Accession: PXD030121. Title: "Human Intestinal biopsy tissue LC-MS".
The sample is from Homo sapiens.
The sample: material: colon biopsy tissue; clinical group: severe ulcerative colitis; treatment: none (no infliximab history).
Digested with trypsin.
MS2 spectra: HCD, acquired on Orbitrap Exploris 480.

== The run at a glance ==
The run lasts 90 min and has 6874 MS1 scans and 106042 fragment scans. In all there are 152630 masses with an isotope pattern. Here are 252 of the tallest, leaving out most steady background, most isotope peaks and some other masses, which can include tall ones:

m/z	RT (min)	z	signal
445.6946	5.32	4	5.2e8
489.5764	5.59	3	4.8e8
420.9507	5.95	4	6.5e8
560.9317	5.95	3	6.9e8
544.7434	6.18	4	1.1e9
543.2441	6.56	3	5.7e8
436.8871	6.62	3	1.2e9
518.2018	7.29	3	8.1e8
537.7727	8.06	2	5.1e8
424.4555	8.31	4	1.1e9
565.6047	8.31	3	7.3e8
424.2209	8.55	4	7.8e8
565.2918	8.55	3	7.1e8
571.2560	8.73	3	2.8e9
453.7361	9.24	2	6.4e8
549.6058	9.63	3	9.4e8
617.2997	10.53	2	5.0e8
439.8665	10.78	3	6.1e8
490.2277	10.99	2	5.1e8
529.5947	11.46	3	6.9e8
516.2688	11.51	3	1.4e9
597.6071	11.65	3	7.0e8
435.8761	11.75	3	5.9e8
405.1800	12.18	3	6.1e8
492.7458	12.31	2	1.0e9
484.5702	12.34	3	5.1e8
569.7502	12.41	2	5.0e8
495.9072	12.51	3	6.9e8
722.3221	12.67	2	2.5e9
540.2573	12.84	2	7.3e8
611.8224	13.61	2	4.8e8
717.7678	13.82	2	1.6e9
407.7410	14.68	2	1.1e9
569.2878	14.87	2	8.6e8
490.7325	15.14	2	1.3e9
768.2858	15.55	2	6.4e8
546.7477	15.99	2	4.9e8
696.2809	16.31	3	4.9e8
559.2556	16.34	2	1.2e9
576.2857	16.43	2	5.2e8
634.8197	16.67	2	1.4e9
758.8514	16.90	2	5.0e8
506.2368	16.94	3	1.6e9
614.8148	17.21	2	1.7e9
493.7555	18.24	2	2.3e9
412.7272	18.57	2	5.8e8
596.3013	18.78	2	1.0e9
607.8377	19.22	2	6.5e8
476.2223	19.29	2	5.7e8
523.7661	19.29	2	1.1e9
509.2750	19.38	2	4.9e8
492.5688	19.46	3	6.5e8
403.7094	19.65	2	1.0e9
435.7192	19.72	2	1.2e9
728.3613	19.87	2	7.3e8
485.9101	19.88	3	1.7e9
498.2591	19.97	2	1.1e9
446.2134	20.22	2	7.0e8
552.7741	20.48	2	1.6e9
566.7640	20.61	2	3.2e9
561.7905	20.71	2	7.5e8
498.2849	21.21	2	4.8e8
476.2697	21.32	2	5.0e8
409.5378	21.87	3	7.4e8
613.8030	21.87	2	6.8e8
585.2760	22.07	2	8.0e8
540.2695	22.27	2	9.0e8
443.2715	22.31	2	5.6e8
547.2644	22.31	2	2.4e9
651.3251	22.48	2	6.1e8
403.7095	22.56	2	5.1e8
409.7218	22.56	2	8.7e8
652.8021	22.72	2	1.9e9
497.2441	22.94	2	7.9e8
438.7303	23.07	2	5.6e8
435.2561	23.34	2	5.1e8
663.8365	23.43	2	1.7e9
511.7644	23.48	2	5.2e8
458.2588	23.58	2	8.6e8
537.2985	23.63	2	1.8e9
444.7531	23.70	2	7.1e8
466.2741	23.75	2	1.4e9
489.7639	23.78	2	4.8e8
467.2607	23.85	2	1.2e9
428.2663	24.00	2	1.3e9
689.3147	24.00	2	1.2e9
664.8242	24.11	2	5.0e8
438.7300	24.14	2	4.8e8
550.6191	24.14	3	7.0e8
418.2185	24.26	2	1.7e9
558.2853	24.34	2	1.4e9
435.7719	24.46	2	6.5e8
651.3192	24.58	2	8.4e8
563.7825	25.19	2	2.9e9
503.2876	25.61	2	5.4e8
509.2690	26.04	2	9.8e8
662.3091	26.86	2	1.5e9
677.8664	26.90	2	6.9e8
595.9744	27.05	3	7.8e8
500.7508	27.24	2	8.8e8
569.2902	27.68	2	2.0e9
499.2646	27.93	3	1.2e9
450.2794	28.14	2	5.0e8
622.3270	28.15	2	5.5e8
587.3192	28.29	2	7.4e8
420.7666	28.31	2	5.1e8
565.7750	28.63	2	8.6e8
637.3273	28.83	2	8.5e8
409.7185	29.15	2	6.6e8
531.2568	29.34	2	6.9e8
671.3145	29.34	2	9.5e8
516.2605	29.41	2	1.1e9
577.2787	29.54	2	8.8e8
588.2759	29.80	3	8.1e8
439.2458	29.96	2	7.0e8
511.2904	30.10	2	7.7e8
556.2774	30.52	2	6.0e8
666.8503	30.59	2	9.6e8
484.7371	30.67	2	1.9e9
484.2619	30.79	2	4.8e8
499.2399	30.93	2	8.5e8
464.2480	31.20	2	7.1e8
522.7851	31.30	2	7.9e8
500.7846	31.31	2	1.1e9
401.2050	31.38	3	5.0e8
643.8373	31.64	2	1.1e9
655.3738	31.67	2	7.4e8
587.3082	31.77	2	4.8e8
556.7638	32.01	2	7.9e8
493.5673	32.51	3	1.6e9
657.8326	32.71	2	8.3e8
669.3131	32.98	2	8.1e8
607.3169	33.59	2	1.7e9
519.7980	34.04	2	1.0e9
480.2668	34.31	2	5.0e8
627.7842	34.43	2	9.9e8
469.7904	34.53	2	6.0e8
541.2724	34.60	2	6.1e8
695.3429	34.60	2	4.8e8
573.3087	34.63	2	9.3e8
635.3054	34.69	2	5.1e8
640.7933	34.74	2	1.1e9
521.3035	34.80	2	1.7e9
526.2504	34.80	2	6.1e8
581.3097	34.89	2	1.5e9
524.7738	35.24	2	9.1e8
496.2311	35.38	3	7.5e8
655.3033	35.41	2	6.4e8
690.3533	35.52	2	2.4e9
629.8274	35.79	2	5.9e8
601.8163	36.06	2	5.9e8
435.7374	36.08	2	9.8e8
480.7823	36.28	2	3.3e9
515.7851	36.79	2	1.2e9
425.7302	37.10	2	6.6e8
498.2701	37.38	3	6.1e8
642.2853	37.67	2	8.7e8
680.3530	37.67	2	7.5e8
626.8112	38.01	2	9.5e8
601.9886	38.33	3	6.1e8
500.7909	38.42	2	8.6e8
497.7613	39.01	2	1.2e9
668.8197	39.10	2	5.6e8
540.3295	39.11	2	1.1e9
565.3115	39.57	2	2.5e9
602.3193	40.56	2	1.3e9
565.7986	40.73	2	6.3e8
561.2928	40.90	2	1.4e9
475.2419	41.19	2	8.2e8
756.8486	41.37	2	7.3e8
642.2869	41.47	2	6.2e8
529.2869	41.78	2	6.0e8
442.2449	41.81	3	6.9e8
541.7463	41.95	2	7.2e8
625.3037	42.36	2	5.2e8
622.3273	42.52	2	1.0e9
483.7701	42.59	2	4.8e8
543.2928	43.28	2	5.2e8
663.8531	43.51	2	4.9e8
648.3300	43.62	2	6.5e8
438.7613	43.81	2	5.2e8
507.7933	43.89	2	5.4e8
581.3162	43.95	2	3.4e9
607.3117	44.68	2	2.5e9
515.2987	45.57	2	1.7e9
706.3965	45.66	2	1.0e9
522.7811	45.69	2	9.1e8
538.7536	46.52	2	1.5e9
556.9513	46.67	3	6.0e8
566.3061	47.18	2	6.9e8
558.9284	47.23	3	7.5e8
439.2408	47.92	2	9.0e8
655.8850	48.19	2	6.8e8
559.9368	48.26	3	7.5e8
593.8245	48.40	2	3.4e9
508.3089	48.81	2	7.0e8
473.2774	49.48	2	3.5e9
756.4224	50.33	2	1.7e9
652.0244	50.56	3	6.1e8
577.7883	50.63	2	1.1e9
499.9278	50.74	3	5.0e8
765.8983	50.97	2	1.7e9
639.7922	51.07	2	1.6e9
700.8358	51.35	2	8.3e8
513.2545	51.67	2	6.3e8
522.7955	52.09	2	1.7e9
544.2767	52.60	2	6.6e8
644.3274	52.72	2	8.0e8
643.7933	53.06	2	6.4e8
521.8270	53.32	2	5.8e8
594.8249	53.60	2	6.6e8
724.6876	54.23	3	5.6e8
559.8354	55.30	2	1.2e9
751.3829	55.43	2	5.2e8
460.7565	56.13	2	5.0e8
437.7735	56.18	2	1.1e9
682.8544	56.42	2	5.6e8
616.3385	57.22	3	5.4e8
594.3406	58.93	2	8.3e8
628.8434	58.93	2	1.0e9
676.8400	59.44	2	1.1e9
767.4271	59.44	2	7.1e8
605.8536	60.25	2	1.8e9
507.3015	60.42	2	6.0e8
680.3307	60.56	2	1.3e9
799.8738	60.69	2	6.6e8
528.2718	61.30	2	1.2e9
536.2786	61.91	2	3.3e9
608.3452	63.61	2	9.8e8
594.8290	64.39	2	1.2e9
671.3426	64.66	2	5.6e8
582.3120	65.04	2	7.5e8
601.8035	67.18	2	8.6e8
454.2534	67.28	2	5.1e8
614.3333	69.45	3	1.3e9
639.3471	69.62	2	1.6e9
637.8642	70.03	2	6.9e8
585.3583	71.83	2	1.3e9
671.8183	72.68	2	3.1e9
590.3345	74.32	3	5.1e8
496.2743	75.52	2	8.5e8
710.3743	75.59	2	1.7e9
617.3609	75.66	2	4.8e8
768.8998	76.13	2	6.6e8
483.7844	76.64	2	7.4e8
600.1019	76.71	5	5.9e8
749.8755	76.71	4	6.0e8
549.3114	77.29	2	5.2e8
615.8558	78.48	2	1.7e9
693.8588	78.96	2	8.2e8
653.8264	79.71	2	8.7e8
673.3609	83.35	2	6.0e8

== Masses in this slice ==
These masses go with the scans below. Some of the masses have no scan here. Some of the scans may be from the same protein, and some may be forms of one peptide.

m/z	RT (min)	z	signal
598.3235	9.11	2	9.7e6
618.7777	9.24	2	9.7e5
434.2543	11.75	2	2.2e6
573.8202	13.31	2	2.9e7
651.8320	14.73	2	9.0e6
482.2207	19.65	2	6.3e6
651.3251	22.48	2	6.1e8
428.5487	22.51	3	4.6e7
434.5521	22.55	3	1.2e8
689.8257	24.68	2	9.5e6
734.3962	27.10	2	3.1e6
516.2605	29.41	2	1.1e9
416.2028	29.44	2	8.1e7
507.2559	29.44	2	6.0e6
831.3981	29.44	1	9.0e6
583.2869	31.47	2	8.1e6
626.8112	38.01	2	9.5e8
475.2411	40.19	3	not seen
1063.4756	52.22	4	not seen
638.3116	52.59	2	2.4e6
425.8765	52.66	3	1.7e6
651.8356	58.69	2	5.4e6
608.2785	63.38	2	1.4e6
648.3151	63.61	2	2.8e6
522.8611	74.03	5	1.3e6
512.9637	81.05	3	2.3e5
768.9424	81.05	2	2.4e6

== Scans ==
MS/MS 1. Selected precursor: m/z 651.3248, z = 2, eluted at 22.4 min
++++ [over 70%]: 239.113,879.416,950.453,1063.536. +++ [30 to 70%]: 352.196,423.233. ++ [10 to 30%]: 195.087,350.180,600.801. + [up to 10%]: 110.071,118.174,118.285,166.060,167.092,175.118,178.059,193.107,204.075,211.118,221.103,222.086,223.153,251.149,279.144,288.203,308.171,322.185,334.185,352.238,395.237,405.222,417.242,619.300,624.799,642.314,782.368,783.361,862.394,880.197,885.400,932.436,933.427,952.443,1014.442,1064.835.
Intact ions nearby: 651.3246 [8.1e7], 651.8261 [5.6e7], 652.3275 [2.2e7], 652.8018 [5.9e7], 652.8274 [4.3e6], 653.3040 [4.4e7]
Candidate peptides: {"THLAPYSDELR": "99%"}
Annotation: {"110.071": "Imm-H", "175.118": "y1", "211.118": "a2", "221.103": "b2-H2O", "223.153": "int HL-CO", "239.113": "b2", "251.149": "int HL", "288.203": "y2", "322.185": "int HLA", "334.185": "b3-H2O", "352.196": "b3", "395.237": "a4", "405.222": "b4-H2O", "417.242": "y3", "423.233": "b4", "600.801": "y10 2+", "619.300": "y5", "642.314": "parent-H2O 2+", "782.368": "y6", "862.394": "y7-NH3", "879.416": "y7", "885.400": "b8", "932.436": "y8-H2O", "933.427": "y8-NH3", "950.453": "y8", "1014.442": "b9", "1063.536": "y9"}

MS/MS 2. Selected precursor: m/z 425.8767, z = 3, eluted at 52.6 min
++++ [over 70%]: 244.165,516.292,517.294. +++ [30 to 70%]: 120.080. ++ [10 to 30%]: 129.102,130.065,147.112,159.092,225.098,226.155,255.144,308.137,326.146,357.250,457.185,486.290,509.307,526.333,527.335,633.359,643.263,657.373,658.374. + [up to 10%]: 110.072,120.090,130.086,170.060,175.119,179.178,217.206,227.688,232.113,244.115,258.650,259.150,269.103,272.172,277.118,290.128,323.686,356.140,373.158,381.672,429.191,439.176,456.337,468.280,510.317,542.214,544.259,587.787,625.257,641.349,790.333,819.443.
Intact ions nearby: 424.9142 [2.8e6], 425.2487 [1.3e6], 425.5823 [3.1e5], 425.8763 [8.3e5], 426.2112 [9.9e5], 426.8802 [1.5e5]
Candidate peptides: {"TSHMWFEIPK": "99%"}
Annotation: {"110.072": "Imm-H", "120.080": "Imm-F", "129.102": "y1-H2O", "130.086": "y1-NH3", "147.112": "y1", "159.092": "Imm-W", "225.098": "int SH", "226.155": "y2-H2O", "244.165": "y2", "269.103": "int HM", "277.118": "int FE", "308.137": "b3-H2O", "326.146": "b3", "356.140": "int SHM", "357.250": "y3", "429.191": "a4", "439.176": "b4-H2O", "457.185": "b4", "468.280": "y4-H2O", "486.290": "y4", "542.214": "int SHMW", "587.787": "y9 2+", "625.257": "b5-H2O", "633.359": "y5", "643.263": "b5", "790.333": "b6", "819.443": "y6"}

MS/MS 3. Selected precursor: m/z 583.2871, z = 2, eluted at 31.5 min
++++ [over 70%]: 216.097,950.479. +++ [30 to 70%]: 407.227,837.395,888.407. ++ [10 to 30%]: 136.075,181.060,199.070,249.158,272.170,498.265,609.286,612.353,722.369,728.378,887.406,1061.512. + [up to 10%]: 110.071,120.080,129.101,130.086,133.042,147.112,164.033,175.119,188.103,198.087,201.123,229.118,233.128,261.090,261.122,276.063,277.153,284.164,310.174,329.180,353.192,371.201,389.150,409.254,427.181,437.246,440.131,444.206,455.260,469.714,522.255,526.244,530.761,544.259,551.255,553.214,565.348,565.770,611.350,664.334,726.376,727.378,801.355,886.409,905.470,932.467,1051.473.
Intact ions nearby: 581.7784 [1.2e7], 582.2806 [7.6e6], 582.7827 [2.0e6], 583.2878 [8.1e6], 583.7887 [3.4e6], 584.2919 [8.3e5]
Candidate peptides: {"SQLDISDPYK": "99%"}
Annotation: {"129.101": "y1-H2O", "130.086": "y1-NH3", "136.075": "Imm-Y", "147.112": "y1", "188.103": "a2", "198.087": "b2-H2O", "199.070": "b2-NH3", "201.123": "int IS", "216.097": "b2", "229.118": "int LD", "233.128": "int PY-CO", "261.122": "int PY", "310.174": "y2", "329.180": "b3", "407.227": "y3", "427.181": "b4-NH3", "444.206": "b4", "522.255": "y4", "530.761": "y9-H2O 2+", "609.286": "y5", "722.369": "y6", "837.395": "y7", "932.467": "y8-H2O", "950.479": "y8", "1061.512": "y9-NH3"}

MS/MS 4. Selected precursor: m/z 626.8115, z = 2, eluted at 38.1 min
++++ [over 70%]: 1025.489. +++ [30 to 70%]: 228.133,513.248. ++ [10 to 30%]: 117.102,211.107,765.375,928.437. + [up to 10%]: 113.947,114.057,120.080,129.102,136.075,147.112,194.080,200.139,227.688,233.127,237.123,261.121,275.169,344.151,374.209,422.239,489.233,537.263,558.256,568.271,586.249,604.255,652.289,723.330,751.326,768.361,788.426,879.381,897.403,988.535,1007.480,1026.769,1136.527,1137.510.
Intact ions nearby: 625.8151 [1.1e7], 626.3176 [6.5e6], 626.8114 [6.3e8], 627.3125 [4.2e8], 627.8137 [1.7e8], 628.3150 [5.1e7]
Candidate peptides: {"VQPYLDDFQK": "99%"}
Annotation: {"120.080": "Imm-F", "129.102": "y1-H2O", "136.075": "Imm-Y", "147.112": "y1", "200.139": "a2", "211.107": "b2-NH3", "228.133": "b2", "233.127": "int PY-CO", "261.121": "int PY", "275.169": "y2", "374.209": "int PYL", "422.239": "y3", "489.233": "int PYLD", "513.248": "y8 2+", "537.263": "y4", "568.271": "y9-H2O 2+", "604.255": "int PYLDD", "652.289": "y5", "751.326": "int PYLDDF", "765.375": "y6", "928.437": "y7", "1007.480": "y8-H2O", "1025.489": "y8", "1136.527": "y9-NH3"}

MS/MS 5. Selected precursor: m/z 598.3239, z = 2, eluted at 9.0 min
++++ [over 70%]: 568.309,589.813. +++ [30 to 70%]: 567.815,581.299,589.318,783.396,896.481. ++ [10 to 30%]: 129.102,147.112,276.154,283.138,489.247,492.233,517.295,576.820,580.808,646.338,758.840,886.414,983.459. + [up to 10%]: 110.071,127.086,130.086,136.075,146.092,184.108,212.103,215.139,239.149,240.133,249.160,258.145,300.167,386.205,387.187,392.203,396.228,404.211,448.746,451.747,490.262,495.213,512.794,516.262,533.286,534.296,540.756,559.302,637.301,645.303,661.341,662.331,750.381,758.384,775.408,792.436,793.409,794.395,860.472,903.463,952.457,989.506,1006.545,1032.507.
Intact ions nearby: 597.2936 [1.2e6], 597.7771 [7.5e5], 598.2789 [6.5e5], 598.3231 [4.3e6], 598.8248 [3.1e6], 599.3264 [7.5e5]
Candidate peptides: {"QK(carb)LHELQEK": "90%"}
Annotation: {"110.071": "Imm-H", "129.102": "y1-H2O", "130.086": "y1-NH3", "147.112": "y1", "258.145": "y2-H2O", "276.154": "y2", "283.138": "b2-NH3", "300.167": "b2", "386.205": "y3-H2O", "387.187": "y3-NH3", "392.203": "y6 2+", "396.228": "b3-NH3", "404.211": "y3", "448.746": "y7 2+", "451.747": "b7-H2O 2+", "516.262": "b8-H2O 2+", "517.295": "y4", "533.286": "b4-NH3", "534.296": "y8 2+", "589.318": "parent-H2O 2+", "589.813": "parent-NH3 2+", "646.338": "y5", "661.341": "b5-H2O", "662.331": "b5-NH3", "775.408": "b6-NH3", "783.396": "y6", "792.436": "b6", "896.481": "y7", "903.463": "b7-NH3", "1032.507": "b8-NH3"}

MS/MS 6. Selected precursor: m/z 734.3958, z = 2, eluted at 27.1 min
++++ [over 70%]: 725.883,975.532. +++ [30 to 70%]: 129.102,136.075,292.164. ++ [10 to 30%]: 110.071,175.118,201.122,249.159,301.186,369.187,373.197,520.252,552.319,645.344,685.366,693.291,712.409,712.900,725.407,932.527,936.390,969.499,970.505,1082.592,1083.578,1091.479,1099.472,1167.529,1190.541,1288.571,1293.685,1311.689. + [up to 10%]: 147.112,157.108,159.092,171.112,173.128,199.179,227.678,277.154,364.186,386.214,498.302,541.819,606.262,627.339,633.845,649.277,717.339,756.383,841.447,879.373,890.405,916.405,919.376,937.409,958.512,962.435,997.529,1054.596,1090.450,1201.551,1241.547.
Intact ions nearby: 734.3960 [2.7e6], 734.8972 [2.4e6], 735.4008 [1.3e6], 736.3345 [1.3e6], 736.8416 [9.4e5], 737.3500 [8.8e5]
Candidate peptides: {"RLVEEEVNIPNR": "99%"}
Annotation: {"157.108": "y1-H2O", "175.118": "y1", "369.187": "y3-NH3", "386.214": "y3", "498.302": "b4", "627.339": "b5", "712.409": "y6", "725.407": "parent-H2O 2+", "725.883": "parent-NH3 2+", "756.383": "b6", "841.447": "y7", "969.499": "b8", "970.505": "y8", "1082.592": "b9", "1293.685": "b11", "1311.689": "y11"}

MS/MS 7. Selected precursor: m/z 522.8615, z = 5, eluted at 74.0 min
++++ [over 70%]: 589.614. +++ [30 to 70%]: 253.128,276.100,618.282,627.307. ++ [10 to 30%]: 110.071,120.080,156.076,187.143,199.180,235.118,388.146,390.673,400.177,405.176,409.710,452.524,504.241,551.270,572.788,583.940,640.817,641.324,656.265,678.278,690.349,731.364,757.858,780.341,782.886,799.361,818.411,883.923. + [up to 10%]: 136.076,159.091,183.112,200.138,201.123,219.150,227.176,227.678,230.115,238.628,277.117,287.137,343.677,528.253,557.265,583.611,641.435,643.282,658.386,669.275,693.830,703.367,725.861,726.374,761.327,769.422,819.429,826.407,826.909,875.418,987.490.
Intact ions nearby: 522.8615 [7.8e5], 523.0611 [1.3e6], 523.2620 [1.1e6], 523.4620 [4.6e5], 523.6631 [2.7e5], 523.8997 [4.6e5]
Candidate peptides: {"FEQVNLLDSNAVHHIIHDFQPH": "99%"}
Annotation: {"110.071": "Imm-H", "120.080": "Imm-F", "156.076": "y1", "199.180": "int LL-CO", "227.176": "int LL", "235.118": "y2-H2O", "253.128": "y2", "277.117": "b2", "388.146": "b3-NH3", "390.673": "y6 2+", "405.176": "b3", "504.241": "b4", "528.253": "y4", "551.270": "y14 3+", "589.614": "y15 3+", "618.282": "b5", "627.307": "y16 3+", "640.817": "y10 2+", "641.324": "y10 2+ iso1", "643.282": "y5", "690.349": "y11 2+", "725.861": "y12 2+", "731.364": "b6", "780.341": "y6", "782.886": "y13 2+", "826.407": "y14 2+", "826.909": "y14 2+ iso1", "875.418": "y7-H2O", "883.923": "y15 2+"}

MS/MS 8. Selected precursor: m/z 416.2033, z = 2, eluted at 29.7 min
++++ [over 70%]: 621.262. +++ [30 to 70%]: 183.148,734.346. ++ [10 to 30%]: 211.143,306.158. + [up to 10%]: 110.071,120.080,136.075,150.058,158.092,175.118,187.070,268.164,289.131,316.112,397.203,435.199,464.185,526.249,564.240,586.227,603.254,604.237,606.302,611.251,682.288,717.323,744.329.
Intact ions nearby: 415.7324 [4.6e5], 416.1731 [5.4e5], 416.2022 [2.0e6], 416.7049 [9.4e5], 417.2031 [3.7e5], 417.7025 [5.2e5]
Candidate peptides: {"PLGEEMR": "99%"}
Annotation: {"158.092": "y1-NH3", "175.118": "y1", "183.148": "a2", "187.070": "int GE", "211.143": "b2", "268.164": "b3", "289.131": "y2-NH3", "306.158": "y2", "316.112": "int GEE", "397.203": "b4", "435.199": "y3", "526.249": "b5", "564.240": "y4", "603.254": "y5-H2O", "604.237": "y5-NH3", "621.262": "y5", "717.323": "y6-NH3", "734.346": "y6"}

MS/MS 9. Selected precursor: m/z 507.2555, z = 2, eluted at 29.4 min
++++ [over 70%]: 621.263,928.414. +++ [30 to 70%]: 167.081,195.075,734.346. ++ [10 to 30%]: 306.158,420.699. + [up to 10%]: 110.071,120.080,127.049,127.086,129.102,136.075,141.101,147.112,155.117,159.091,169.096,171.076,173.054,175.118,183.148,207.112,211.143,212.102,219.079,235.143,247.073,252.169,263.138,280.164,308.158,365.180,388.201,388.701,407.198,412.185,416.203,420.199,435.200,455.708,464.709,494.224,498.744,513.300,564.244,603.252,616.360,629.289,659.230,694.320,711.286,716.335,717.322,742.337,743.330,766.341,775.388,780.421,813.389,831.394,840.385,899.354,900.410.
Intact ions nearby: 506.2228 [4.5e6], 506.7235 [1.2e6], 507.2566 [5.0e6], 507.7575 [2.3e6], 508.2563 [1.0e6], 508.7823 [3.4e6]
Against scan 8, this peptide measures about 182.10 Da heavier. The two peak together, so the shorter may have broken off the longer in the ion source. Shared peaks include that scan's y1, y2, y3, y4, y5 and y6.
Candidate peptides: {"LS(-h2o)PLGEEMR": "90%"}
Annotation: {"155.117": "a2", "175.118": "y1", "252.169": "a3", "280.164": "b3", "306.158": "y2", "407.198": "y7-H2O 2+", "416.203": "y7 2+", "435.200": "y3", "498.744": "parent-NH3 2+", "564.244": "y4", "603.252": "y5-H2O", "621.263": "y5", "716.335": "y6-H2O", "717.322": "y6-NH3", "734.346": "y6", "813.389": "y7-H2O", "831.394": "y7"}

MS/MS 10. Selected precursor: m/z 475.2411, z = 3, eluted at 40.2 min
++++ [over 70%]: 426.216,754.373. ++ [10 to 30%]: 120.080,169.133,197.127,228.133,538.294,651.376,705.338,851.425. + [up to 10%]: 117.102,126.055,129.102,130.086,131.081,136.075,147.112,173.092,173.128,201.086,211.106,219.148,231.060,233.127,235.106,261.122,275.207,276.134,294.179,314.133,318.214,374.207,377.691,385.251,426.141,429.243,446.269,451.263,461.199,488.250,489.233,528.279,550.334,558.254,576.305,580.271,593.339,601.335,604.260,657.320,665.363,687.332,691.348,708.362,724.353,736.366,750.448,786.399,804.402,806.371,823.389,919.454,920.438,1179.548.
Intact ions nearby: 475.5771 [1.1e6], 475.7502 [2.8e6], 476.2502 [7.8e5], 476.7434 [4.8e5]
Against scan 4, this peptide measures about 171.09 Da heavier. Shared peaks include scan 4's b2 and y1. Moved by the same mass: that scan's y2 to 446.269 (y3 here), y3 to 593.339 (y4 here), y4 to 708.362 (y5 here), y5 to 823.389 (y6 here).
Candidate peptides: {"VQPYLDDFQK(carb)K": "75%"}
Annotation: {"120.080": "Imm-F", "129.102": "y1-H2O", "130.086": "y1-NH3", "136.075": "Imm-Y", "147.112": "y1", "211.106": "b2-NH3", "228.133": "b2", "318.214": "y2", "429.243": "y3-NH3", "446.269": "y3", "488.250": "b4", "576.305": "y4-NH3", "593.339": "y4", "601.335": "b5", "691.348": "y5-NH3", "708.362": "y5", "806.371": "y6-NH3", "823.389": "y6", "919.454": "y7-NH3", "1179.548": "y9-NH3"}

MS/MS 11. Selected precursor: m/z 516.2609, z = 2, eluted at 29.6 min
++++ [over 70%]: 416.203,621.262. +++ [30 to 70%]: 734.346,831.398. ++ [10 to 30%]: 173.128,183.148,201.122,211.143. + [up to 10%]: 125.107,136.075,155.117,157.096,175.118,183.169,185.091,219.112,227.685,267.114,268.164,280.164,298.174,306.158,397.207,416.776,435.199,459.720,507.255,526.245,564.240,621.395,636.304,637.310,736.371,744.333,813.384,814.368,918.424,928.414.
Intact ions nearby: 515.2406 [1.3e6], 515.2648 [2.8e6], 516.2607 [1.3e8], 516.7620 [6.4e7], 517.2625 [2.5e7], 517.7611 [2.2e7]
Compared with scan 9, this peptide measures about 18.01 Da heavier. Recurring here: that scan's y1, y2, y3, y4, y5, y6, y7 and y7 2+. Moved by the same mass: that scan's b3 to 298.174.
Candidate peptides: {"LSPLGEEMR": "99%"}
Annotation: {"157.096": "int SP-CO", "173.128": "a2", "175.118": "y1", "183.148": "int PL-CO", "185.091": "int SP", "201.122": "b2", "211.143": "int PL", "268.164": "int PLG", "280.164": "b3-H2O", "298.174": "b3", "306.158": "y2", "397.207": "int PLGE", "416.203": "y7 2+", "435.199": "y3", "459.720": "y8 2+", "507.255": "parent-H2O 2+", "526.245": "int PLGEE", "564.240": "y4", "621.262": "y5", "734.346": "y6", "813.384": "y7-H2O", "814.368": "y7-NH3", "831.398": "y7", "918.424": "y8"}

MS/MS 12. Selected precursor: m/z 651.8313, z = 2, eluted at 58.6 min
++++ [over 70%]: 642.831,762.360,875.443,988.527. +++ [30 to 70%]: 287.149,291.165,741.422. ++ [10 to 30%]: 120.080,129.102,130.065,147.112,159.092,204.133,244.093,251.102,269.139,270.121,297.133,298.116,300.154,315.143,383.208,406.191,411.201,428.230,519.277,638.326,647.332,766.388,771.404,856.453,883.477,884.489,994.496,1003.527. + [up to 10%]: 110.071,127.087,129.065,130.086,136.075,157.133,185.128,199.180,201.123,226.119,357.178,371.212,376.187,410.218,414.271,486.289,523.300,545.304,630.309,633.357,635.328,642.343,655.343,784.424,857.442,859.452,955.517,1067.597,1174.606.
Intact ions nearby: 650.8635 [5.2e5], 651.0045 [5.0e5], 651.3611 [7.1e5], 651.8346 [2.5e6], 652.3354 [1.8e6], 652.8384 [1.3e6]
Candidate peptides: {"QWLIDQIDSGK": "90%"}
Annotation: {"129.102": "y1-H2O", "130.086": "y1-NH3", "147.112": "y1", "159.092": "Imm-W", "204.133": "y2", "244.093": "int DQ", "287.149": "a2", "291.165": "y3", "297.133": "b2-H2O", "298.116": "b2-NH3", "315.143": "b2", "357.178": "int IDQ", "406.191": "y4", "410.218": "b3-H2O", "411.201": "b3-NH3", "428.230": "b3", "519.277": "y5", "523.300": "b4-H2O", "630.309": "y6-NH3", "638.326": "b5-H2O", "642.831": "parent-H2O 2+", "647.332": "y6", "762.360": "y7", "766.388": "b6-H2O", "857.442": "y8-H2O", "875.443": "y8", "988.527": "y9", "994.496": "b8-H2O", "1174.606": "y10"}

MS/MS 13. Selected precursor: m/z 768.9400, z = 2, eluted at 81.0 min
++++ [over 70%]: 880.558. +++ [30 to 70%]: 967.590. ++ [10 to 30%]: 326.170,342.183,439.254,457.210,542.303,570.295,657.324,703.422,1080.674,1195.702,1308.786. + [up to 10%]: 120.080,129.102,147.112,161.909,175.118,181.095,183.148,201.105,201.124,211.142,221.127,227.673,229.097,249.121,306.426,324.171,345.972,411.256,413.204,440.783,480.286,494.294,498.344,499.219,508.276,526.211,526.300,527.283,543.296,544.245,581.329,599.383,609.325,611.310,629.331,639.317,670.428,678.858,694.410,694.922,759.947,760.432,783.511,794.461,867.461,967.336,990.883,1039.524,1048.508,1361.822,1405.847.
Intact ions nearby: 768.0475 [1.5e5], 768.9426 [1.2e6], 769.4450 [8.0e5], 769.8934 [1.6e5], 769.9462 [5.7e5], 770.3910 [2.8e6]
Candidate peptides: {"MPLDLSPLATPIIR": "99%"}
Annotation: {"175.118": "y1", "183.148": "int PL-CO", "201.105": "a2", "201.124": "int LS", "211.142": "int PL", "229.097": "b2", "324.171": "b3-H2O", "326.170": "int PLD", "342.183": "b3", "411.256": "int LSPL", "413.204": "int DLSP", "439.254": "int PLDL", "440.783": "y8 2+", "457.210": "b4", "498.344": "y4", "542.303": "a5", "570.295": "b5", "599.383": "y5", "629.331": "a6", "639.317": "b6-H2O", "657.324": "b6", "670.428": "y6", "694.410": "y13-H2O 2+", "703.422": "y13 2+", "760.432": "parent-NH3 2+", "783.511": "y7", "867.461": "b8", "880.558": "y8", "967.590": "y9", "1080.674": "y10", "1195.702": "y11", "1308.786": "y12", "1405.847": "y13"}

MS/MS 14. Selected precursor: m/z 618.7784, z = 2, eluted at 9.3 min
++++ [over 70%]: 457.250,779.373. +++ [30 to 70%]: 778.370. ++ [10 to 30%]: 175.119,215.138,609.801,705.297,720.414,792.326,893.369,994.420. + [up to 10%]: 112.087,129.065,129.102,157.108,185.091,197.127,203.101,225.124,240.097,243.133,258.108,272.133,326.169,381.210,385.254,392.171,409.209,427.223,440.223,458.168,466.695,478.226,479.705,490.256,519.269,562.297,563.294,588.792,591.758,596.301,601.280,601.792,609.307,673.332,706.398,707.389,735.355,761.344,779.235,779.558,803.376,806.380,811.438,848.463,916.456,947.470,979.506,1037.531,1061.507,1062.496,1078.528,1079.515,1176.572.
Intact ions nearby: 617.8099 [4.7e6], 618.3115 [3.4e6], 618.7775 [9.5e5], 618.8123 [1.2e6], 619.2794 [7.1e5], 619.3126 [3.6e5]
Candidate peptides: {"ELTTSSPEGC(cam)R": "99%"}
Annotation: {"112.087": "Imm-R-NH3", "157.108": "y1-H2O", "175.119": "y1", "215.138": "a2", "225.124": "b2-H2O", "243.133": "b2", "326.169": "b3-H2O", "392.171": "y3", "427.223": "b4-H2O", "601.280": "b6-H2O", "705.297": "y6", "792.326": "y7", "893.369": "y8", "994.420": "y9"}

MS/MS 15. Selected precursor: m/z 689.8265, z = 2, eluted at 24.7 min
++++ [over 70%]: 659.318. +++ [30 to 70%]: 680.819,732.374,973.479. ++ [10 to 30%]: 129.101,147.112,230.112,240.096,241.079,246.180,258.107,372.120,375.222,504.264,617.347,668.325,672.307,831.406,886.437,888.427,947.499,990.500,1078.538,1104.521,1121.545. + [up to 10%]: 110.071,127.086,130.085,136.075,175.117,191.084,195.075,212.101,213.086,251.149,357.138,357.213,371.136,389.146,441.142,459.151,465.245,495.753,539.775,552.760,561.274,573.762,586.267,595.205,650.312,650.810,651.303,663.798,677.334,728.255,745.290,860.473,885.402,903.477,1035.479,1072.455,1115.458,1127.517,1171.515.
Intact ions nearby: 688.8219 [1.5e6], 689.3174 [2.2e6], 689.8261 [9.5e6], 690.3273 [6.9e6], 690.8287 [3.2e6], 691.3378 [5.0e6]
Candidate peptides: {"QEMSK(carb)DLEEVK": "90%"}
Annotation: {"129.101": "y1-H2O", "130.085": "y1-NH3", "147.112": "y1", "230.112": "a2", "240.096": "b2-H2O", "241.079": "b2-NH3", "246.180": "y2", "258.107": "b2", "357.213": "y3-H2O", "371.136": "b3-H2O", "372.120": "b3-NH3", "375.222": "y3", "389.146": "b3", "459.151": "b4-NH3", "495.753": "y8 2+", "504.264": "y4", "552.760": "y9-NH3 2+", "561.274": "y9 2+", "617.347": "y5", "680.819": "parent-H2O 2+", "732.374": "y6", "903.477": "y7", "973.479": "y8-NH3", "990.500": "y8", "1104.521": "y9-NH3", "1115.458": "b9-H2O", "1121.545": "y9"}

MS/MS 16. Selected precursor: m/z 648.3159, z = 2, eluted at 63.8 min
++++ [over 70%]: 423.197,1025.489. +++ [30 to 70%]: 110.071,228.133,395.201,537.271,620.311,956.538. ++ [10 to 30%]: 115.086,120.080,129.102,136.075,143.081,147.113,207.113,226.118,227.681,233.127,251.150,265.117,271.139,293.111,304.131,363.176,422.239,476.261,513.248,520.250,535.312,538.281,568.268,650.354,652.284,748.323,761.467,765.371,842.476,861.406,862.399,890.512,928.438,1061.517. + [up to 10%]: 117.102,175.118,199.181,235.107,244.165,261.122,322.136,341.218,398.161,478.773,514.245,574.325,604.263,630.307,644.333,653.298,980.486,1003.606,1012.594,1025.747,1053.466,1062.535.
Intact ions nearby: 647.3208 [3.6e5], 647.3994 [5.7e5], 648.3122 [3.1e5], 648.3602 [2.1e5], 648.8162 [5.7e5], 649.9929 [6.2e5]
Against scan 4, this peptide measures about 43.01 Da heavier. Shared peaks include that scan's y1, y3, y4, y5, y6, y7, y8 and y8 2+. Moved by the same mass: that scan's b2 to 271.139.
Candidate peptides: {"(carb)-VQPYLDDFQK": "85%"}
Annotation: {"115.086": "a1", "120.080": "Imm-F", "129.102": "y1-H2O", "136.075": "Imm-Y", "143.081": "b1", "147.113": "y1", "271.139": "b2", "422.239": "y3", "513.248": "y8 2+", "537.271": "y4", "568.268": "y9-H2O 2+", "604.263": "int PYLDD", "644.333": "b5", "652.284": "y5", "765.371": "y6", "928.438": "y7", "1025.489": "y8"}

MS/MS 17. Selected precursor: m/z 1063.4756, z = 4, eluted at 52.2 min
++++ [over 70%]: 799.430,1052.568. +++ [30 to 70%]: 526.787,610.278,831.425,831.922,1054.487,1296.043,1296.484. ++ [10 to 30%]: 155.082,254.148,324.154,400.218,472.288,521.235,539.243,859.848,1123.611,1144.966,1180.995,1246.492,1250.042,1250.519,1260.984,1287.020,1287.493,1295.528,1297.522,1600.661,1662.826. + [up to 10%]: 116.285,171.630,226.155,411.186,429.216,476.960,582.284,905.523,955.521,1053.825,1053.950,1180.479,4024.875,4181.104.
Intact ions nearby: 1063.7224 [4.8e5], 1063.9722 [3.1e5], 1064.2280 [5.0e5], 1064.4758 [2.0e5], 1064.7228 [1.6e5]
Candidate peptides: {"GHHWQGPAC(cam)ENGC(cam)QVTGTFYAC(cam)APPESQAPGVPTEPSIR": "60%"}
Annotation: {"155.082": "int GP", "254.148": "int PGV", "324.154": "int PPE", "400.218": "y7 2+", "411.186": "int PPES", "472.288": "y4", "526.787": "y10 2+", "539.243": "int PPESQ", "610.278": "int PPESQA", "799.430": "y7", "831.425": "y16 2+", "831.922": "y16 2+ iso1", "859.848": "b15 2+", "955.521": "y9", "1052.568": "y10", "1123.611": "y11", "1287.020": "b23-NH3 2+", "1295.528": "b23 2+"}

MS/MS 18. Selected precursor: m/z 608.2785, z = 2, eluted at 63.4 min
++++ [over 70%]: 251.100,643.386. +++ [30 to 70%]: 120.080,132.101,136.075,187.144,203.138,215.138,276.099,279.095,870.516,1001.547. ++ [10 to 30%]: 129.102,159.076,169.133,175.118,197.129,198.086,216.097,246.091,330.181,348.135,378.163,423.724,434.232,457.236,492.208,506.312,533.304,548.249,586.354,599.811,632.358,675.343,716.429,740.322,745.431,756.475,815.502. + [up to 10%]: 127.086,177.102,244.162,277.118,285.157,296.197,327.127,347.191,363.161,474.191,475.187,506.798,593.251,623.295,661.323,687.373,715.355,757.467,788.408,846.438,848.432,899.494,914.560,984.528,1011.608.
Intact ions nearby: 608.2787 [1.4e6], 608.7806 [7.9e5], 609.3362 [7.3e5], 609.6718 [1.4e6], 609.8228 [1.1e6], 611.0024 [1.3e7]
Candidate peptides: {"DYVSQFEGSAL": "99%"}
Annotation: {"120.080": "Imm-F", "132.101": "y1", "136.075": "Imm-Y", "198.086": "int GSA-H2O", "203.138": "y2", "216.097": "int GSA", "251.100": "a2", "279.095": "b2", "347.191": "y4", "363.161": "int SQF", "378.163": "b3", "492.208": "int SQFE", "593.251": "b5", "623.295": "y6", "740.322": "b6"}

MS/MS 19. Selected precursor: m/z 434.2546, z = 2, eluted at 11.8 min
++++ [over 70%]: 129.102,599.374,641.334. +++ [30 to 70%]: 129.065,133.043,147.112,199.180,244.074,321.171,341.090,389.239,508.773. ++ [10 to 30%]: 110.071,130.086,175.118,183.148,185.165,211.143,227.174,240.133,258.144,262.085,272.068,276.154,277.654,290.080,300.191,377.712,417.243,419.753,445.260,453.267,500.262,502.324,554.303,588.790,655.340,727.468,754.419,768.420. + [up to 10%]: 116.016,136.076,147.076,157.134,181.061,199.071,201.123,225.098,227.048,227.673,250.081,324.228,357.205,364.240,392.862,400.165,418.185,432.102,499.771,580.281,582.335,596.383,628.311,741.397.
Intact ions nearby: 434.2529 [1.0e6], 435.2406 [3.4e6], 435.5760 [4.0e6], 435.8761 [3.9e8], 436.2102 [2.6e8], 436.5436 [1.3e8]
Candidate peptides: {"LLSHLER": "85%", "LISHLER": "5%"}
Annotation under the best match: {"110.071": "Imm-H", "175.118": "y1", "199.180": "a2", "227.174": "b2", "277.654": "y4 2+", "321.171": "y5 2+", "377.712": "y6 2+", "417.243": "y3", "554.303": "y4", "641.334": "y5", "754.419": "y6"}

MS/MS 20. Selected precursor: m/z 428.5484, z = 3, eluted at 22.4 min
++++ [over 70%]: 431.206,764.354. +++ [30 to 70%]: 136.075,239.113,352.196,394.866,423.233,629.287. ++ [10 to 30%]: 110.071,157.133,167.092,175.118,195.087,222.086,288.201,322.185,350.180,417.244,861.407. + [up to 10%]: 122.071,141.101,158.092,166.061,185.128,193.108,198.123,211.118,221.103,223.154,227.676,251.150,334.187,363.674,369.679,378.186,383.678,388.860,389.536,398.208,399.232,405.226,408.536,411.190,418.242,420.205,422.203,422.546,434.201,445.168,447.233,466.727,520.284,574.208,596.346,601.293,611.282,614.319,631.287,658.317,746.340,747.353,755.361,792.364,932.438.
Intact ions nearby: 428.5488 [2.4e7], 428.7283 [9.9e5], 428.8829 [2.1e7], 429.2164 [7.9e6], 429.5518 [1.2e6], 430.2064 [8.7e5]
Candidate peptides: {"THLAPYSD(-h2o)ELR": "50%", "THLAPYS(-h2o)DELR": "40%"}
Annotation under the best match: {"110.071": "Imm-H", "136.075": "Imm-Y", "157.133": "int LA-CO", "158.092": "y1-NH3", "175.118": "y1", "185.128": "int LA", "211.118": "a2", "221.103": "b2-H2O", "223.154": "int HL-CO", "239.113": "b2", "251.150": "int HL", "288.201": "y2", "322.185": "int HLA", "334.187": "b3-H2O", "352.196": "b3", "394.866": "y10 3+", "399.232": "y3-H2O", "405.226": "b4-H2O", "417.244": "y3", "422.203": "y7-H2O 2+", "422.546": "parent-H2O 3+", "423.233": "b4", "431.206": "y7 2+", "434.201": "b8 2+", "445.168": "int PYSD(-h2o)", "466.727": "y8 2+", "520.284": "b5", "574.208": "int PYSD(-h2o)E", "601.293": "y5", "746.340": "y6-H2O", "764.354": "y6", "861.407": "y7", "932.438": "y8"}

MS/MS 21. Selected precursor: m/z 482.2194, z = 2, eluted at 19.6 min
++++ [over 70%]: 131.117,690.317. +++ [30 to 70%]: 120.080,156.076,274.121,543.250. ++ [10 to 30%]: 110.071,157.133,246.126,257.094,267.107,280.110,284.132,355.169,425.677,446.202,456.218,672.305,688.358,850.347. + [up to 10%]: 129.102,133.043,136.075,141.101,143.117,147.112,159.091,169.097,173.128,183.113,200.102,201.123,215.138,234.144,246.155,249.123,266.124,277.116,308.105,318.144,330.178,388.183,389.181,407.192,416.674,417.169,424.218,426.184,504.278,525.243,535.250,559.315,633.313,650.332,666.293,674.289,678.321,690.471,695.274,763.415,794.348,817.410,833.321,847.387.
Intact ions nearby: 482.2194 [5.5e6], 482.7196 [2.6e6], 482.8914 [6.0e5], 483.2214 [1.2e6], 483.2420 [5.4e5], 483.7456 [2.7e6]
Candidate peptides: {"LC(cam)FSTAQH": "99%"}
Annotation: {"110.071": "Imm-H", "120.080": "Imm-F", "133.043": "Imm-C(cam)", "156.076": "y1", "200.102": "int AQ", "246.126": "a2", "266.124": "y2-H2O", "267.107": "y2-NH3", "274.121": "b2", "280.110": "int C(cam)F-CO", "284.132": "y2", "308.105": "int C(cam)F", "355.169": "y3", "388.183": "int STAQ", "407.192": "int FSTA", "416.674": "y7-H2O 2+", "425.677": "y7 2+", "456.218": "y4", "525.243": "y5-H2O", "543.250": "y5", "672.305": "y6-H2O", "690.317": "y6", "833.321": "y7-NH3", "850.347": "y7"}

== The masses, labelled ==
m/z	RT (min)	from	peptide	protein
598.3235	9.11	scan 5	QK(carb)LHELQEK	APOA1
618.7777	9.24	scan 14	ELTTSSPEGC(cam)R	IRF4
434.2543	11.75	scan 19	LLSHLER	IRF4 (or a close relative)
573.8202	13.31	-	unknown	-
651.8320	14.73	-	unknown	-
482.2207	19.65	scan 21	LC(cam)FSTAQH	HNRNPL
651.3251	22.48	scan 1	THLAPYSDELR	APOA1
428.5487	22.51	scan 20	THLAPYSD(-h2o)ELR (site uncertain)	APOA1
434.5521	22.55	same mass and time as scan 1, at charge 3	THLAPYSDELR	APOA1
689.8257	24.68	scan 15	QEMSK(carb)DLEEVK	APOA1
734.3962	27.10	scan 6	RLVEEEVNIPNR	MAT2B
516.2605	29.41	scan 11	LSPLGEEMR	APOA1
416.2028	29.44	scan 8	PLGEEMR	APOA1
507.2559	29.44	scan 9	LS(-h2o)PLGEEMR	APOA1
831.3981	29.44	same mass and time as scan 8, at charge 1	PLGEEMR	APOA1
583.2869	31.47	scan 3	SQLDISDPYK	IRF4
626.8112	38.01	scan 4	VQPYLDDFQK	APOA1
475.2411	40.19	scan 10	VQPYLDDFQK(carb)K (uncertain)	APOA1, if the peptide is right
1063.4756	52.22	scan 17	GHHWQGPAC(cam)ENGC(cam)QVTGTFYAC(cam)APPESQAPGVPTEPSIR (uncertain)	IRF4, if the peptide is right
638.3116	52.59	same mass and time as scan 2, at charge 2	TSHMWFEIPK	SHPK
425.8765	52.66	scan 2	TSHMWFEIPK	SHPK
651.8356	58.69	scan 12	QWLIDQIDSGK	IRF4
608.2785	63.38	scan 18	DYVSQFEGSAL	APOA1
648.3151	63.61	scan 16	(carb)-VQPYLDDFQK	APOA1
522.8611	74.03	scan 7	FEQVNLLDSNAVHHIIHDFQPH	MAT2B
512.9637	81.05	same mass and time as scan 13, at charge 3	MPLDLSPLATPIIR	ATF2
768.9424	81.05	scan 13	MPLDLSPLATPIIR	ATF2

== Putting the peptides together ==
- Scans 1, 4, 5, 8, 9, 11, 15, 16, 18 and 20: 7 peptides of Apolipoprotein A-I (APOA1, P02647). These scans cover residues 52-62, 108-118, 121-130, 156-173 and 185-195 of its 267 residues. Scan 10 may belong here too.
- Scans 3, 12, 14 and 19: 4 peptides of Interferon regulatory factor 4 (IRF4, Q15306). These scans cover residues 26-36, 114-123, 265-275 and 307-313 of its 451 residues. 1 of the peptides could also come from a close relative. Scan 17 may belong here too.
- Scans 6 and 7: 2 peptides of Methionine adenosyltransferase 2 subunit beta (MAT2B, Q9NZL9). These scans cover residues 18-29 and 67-88 of its 334 residues.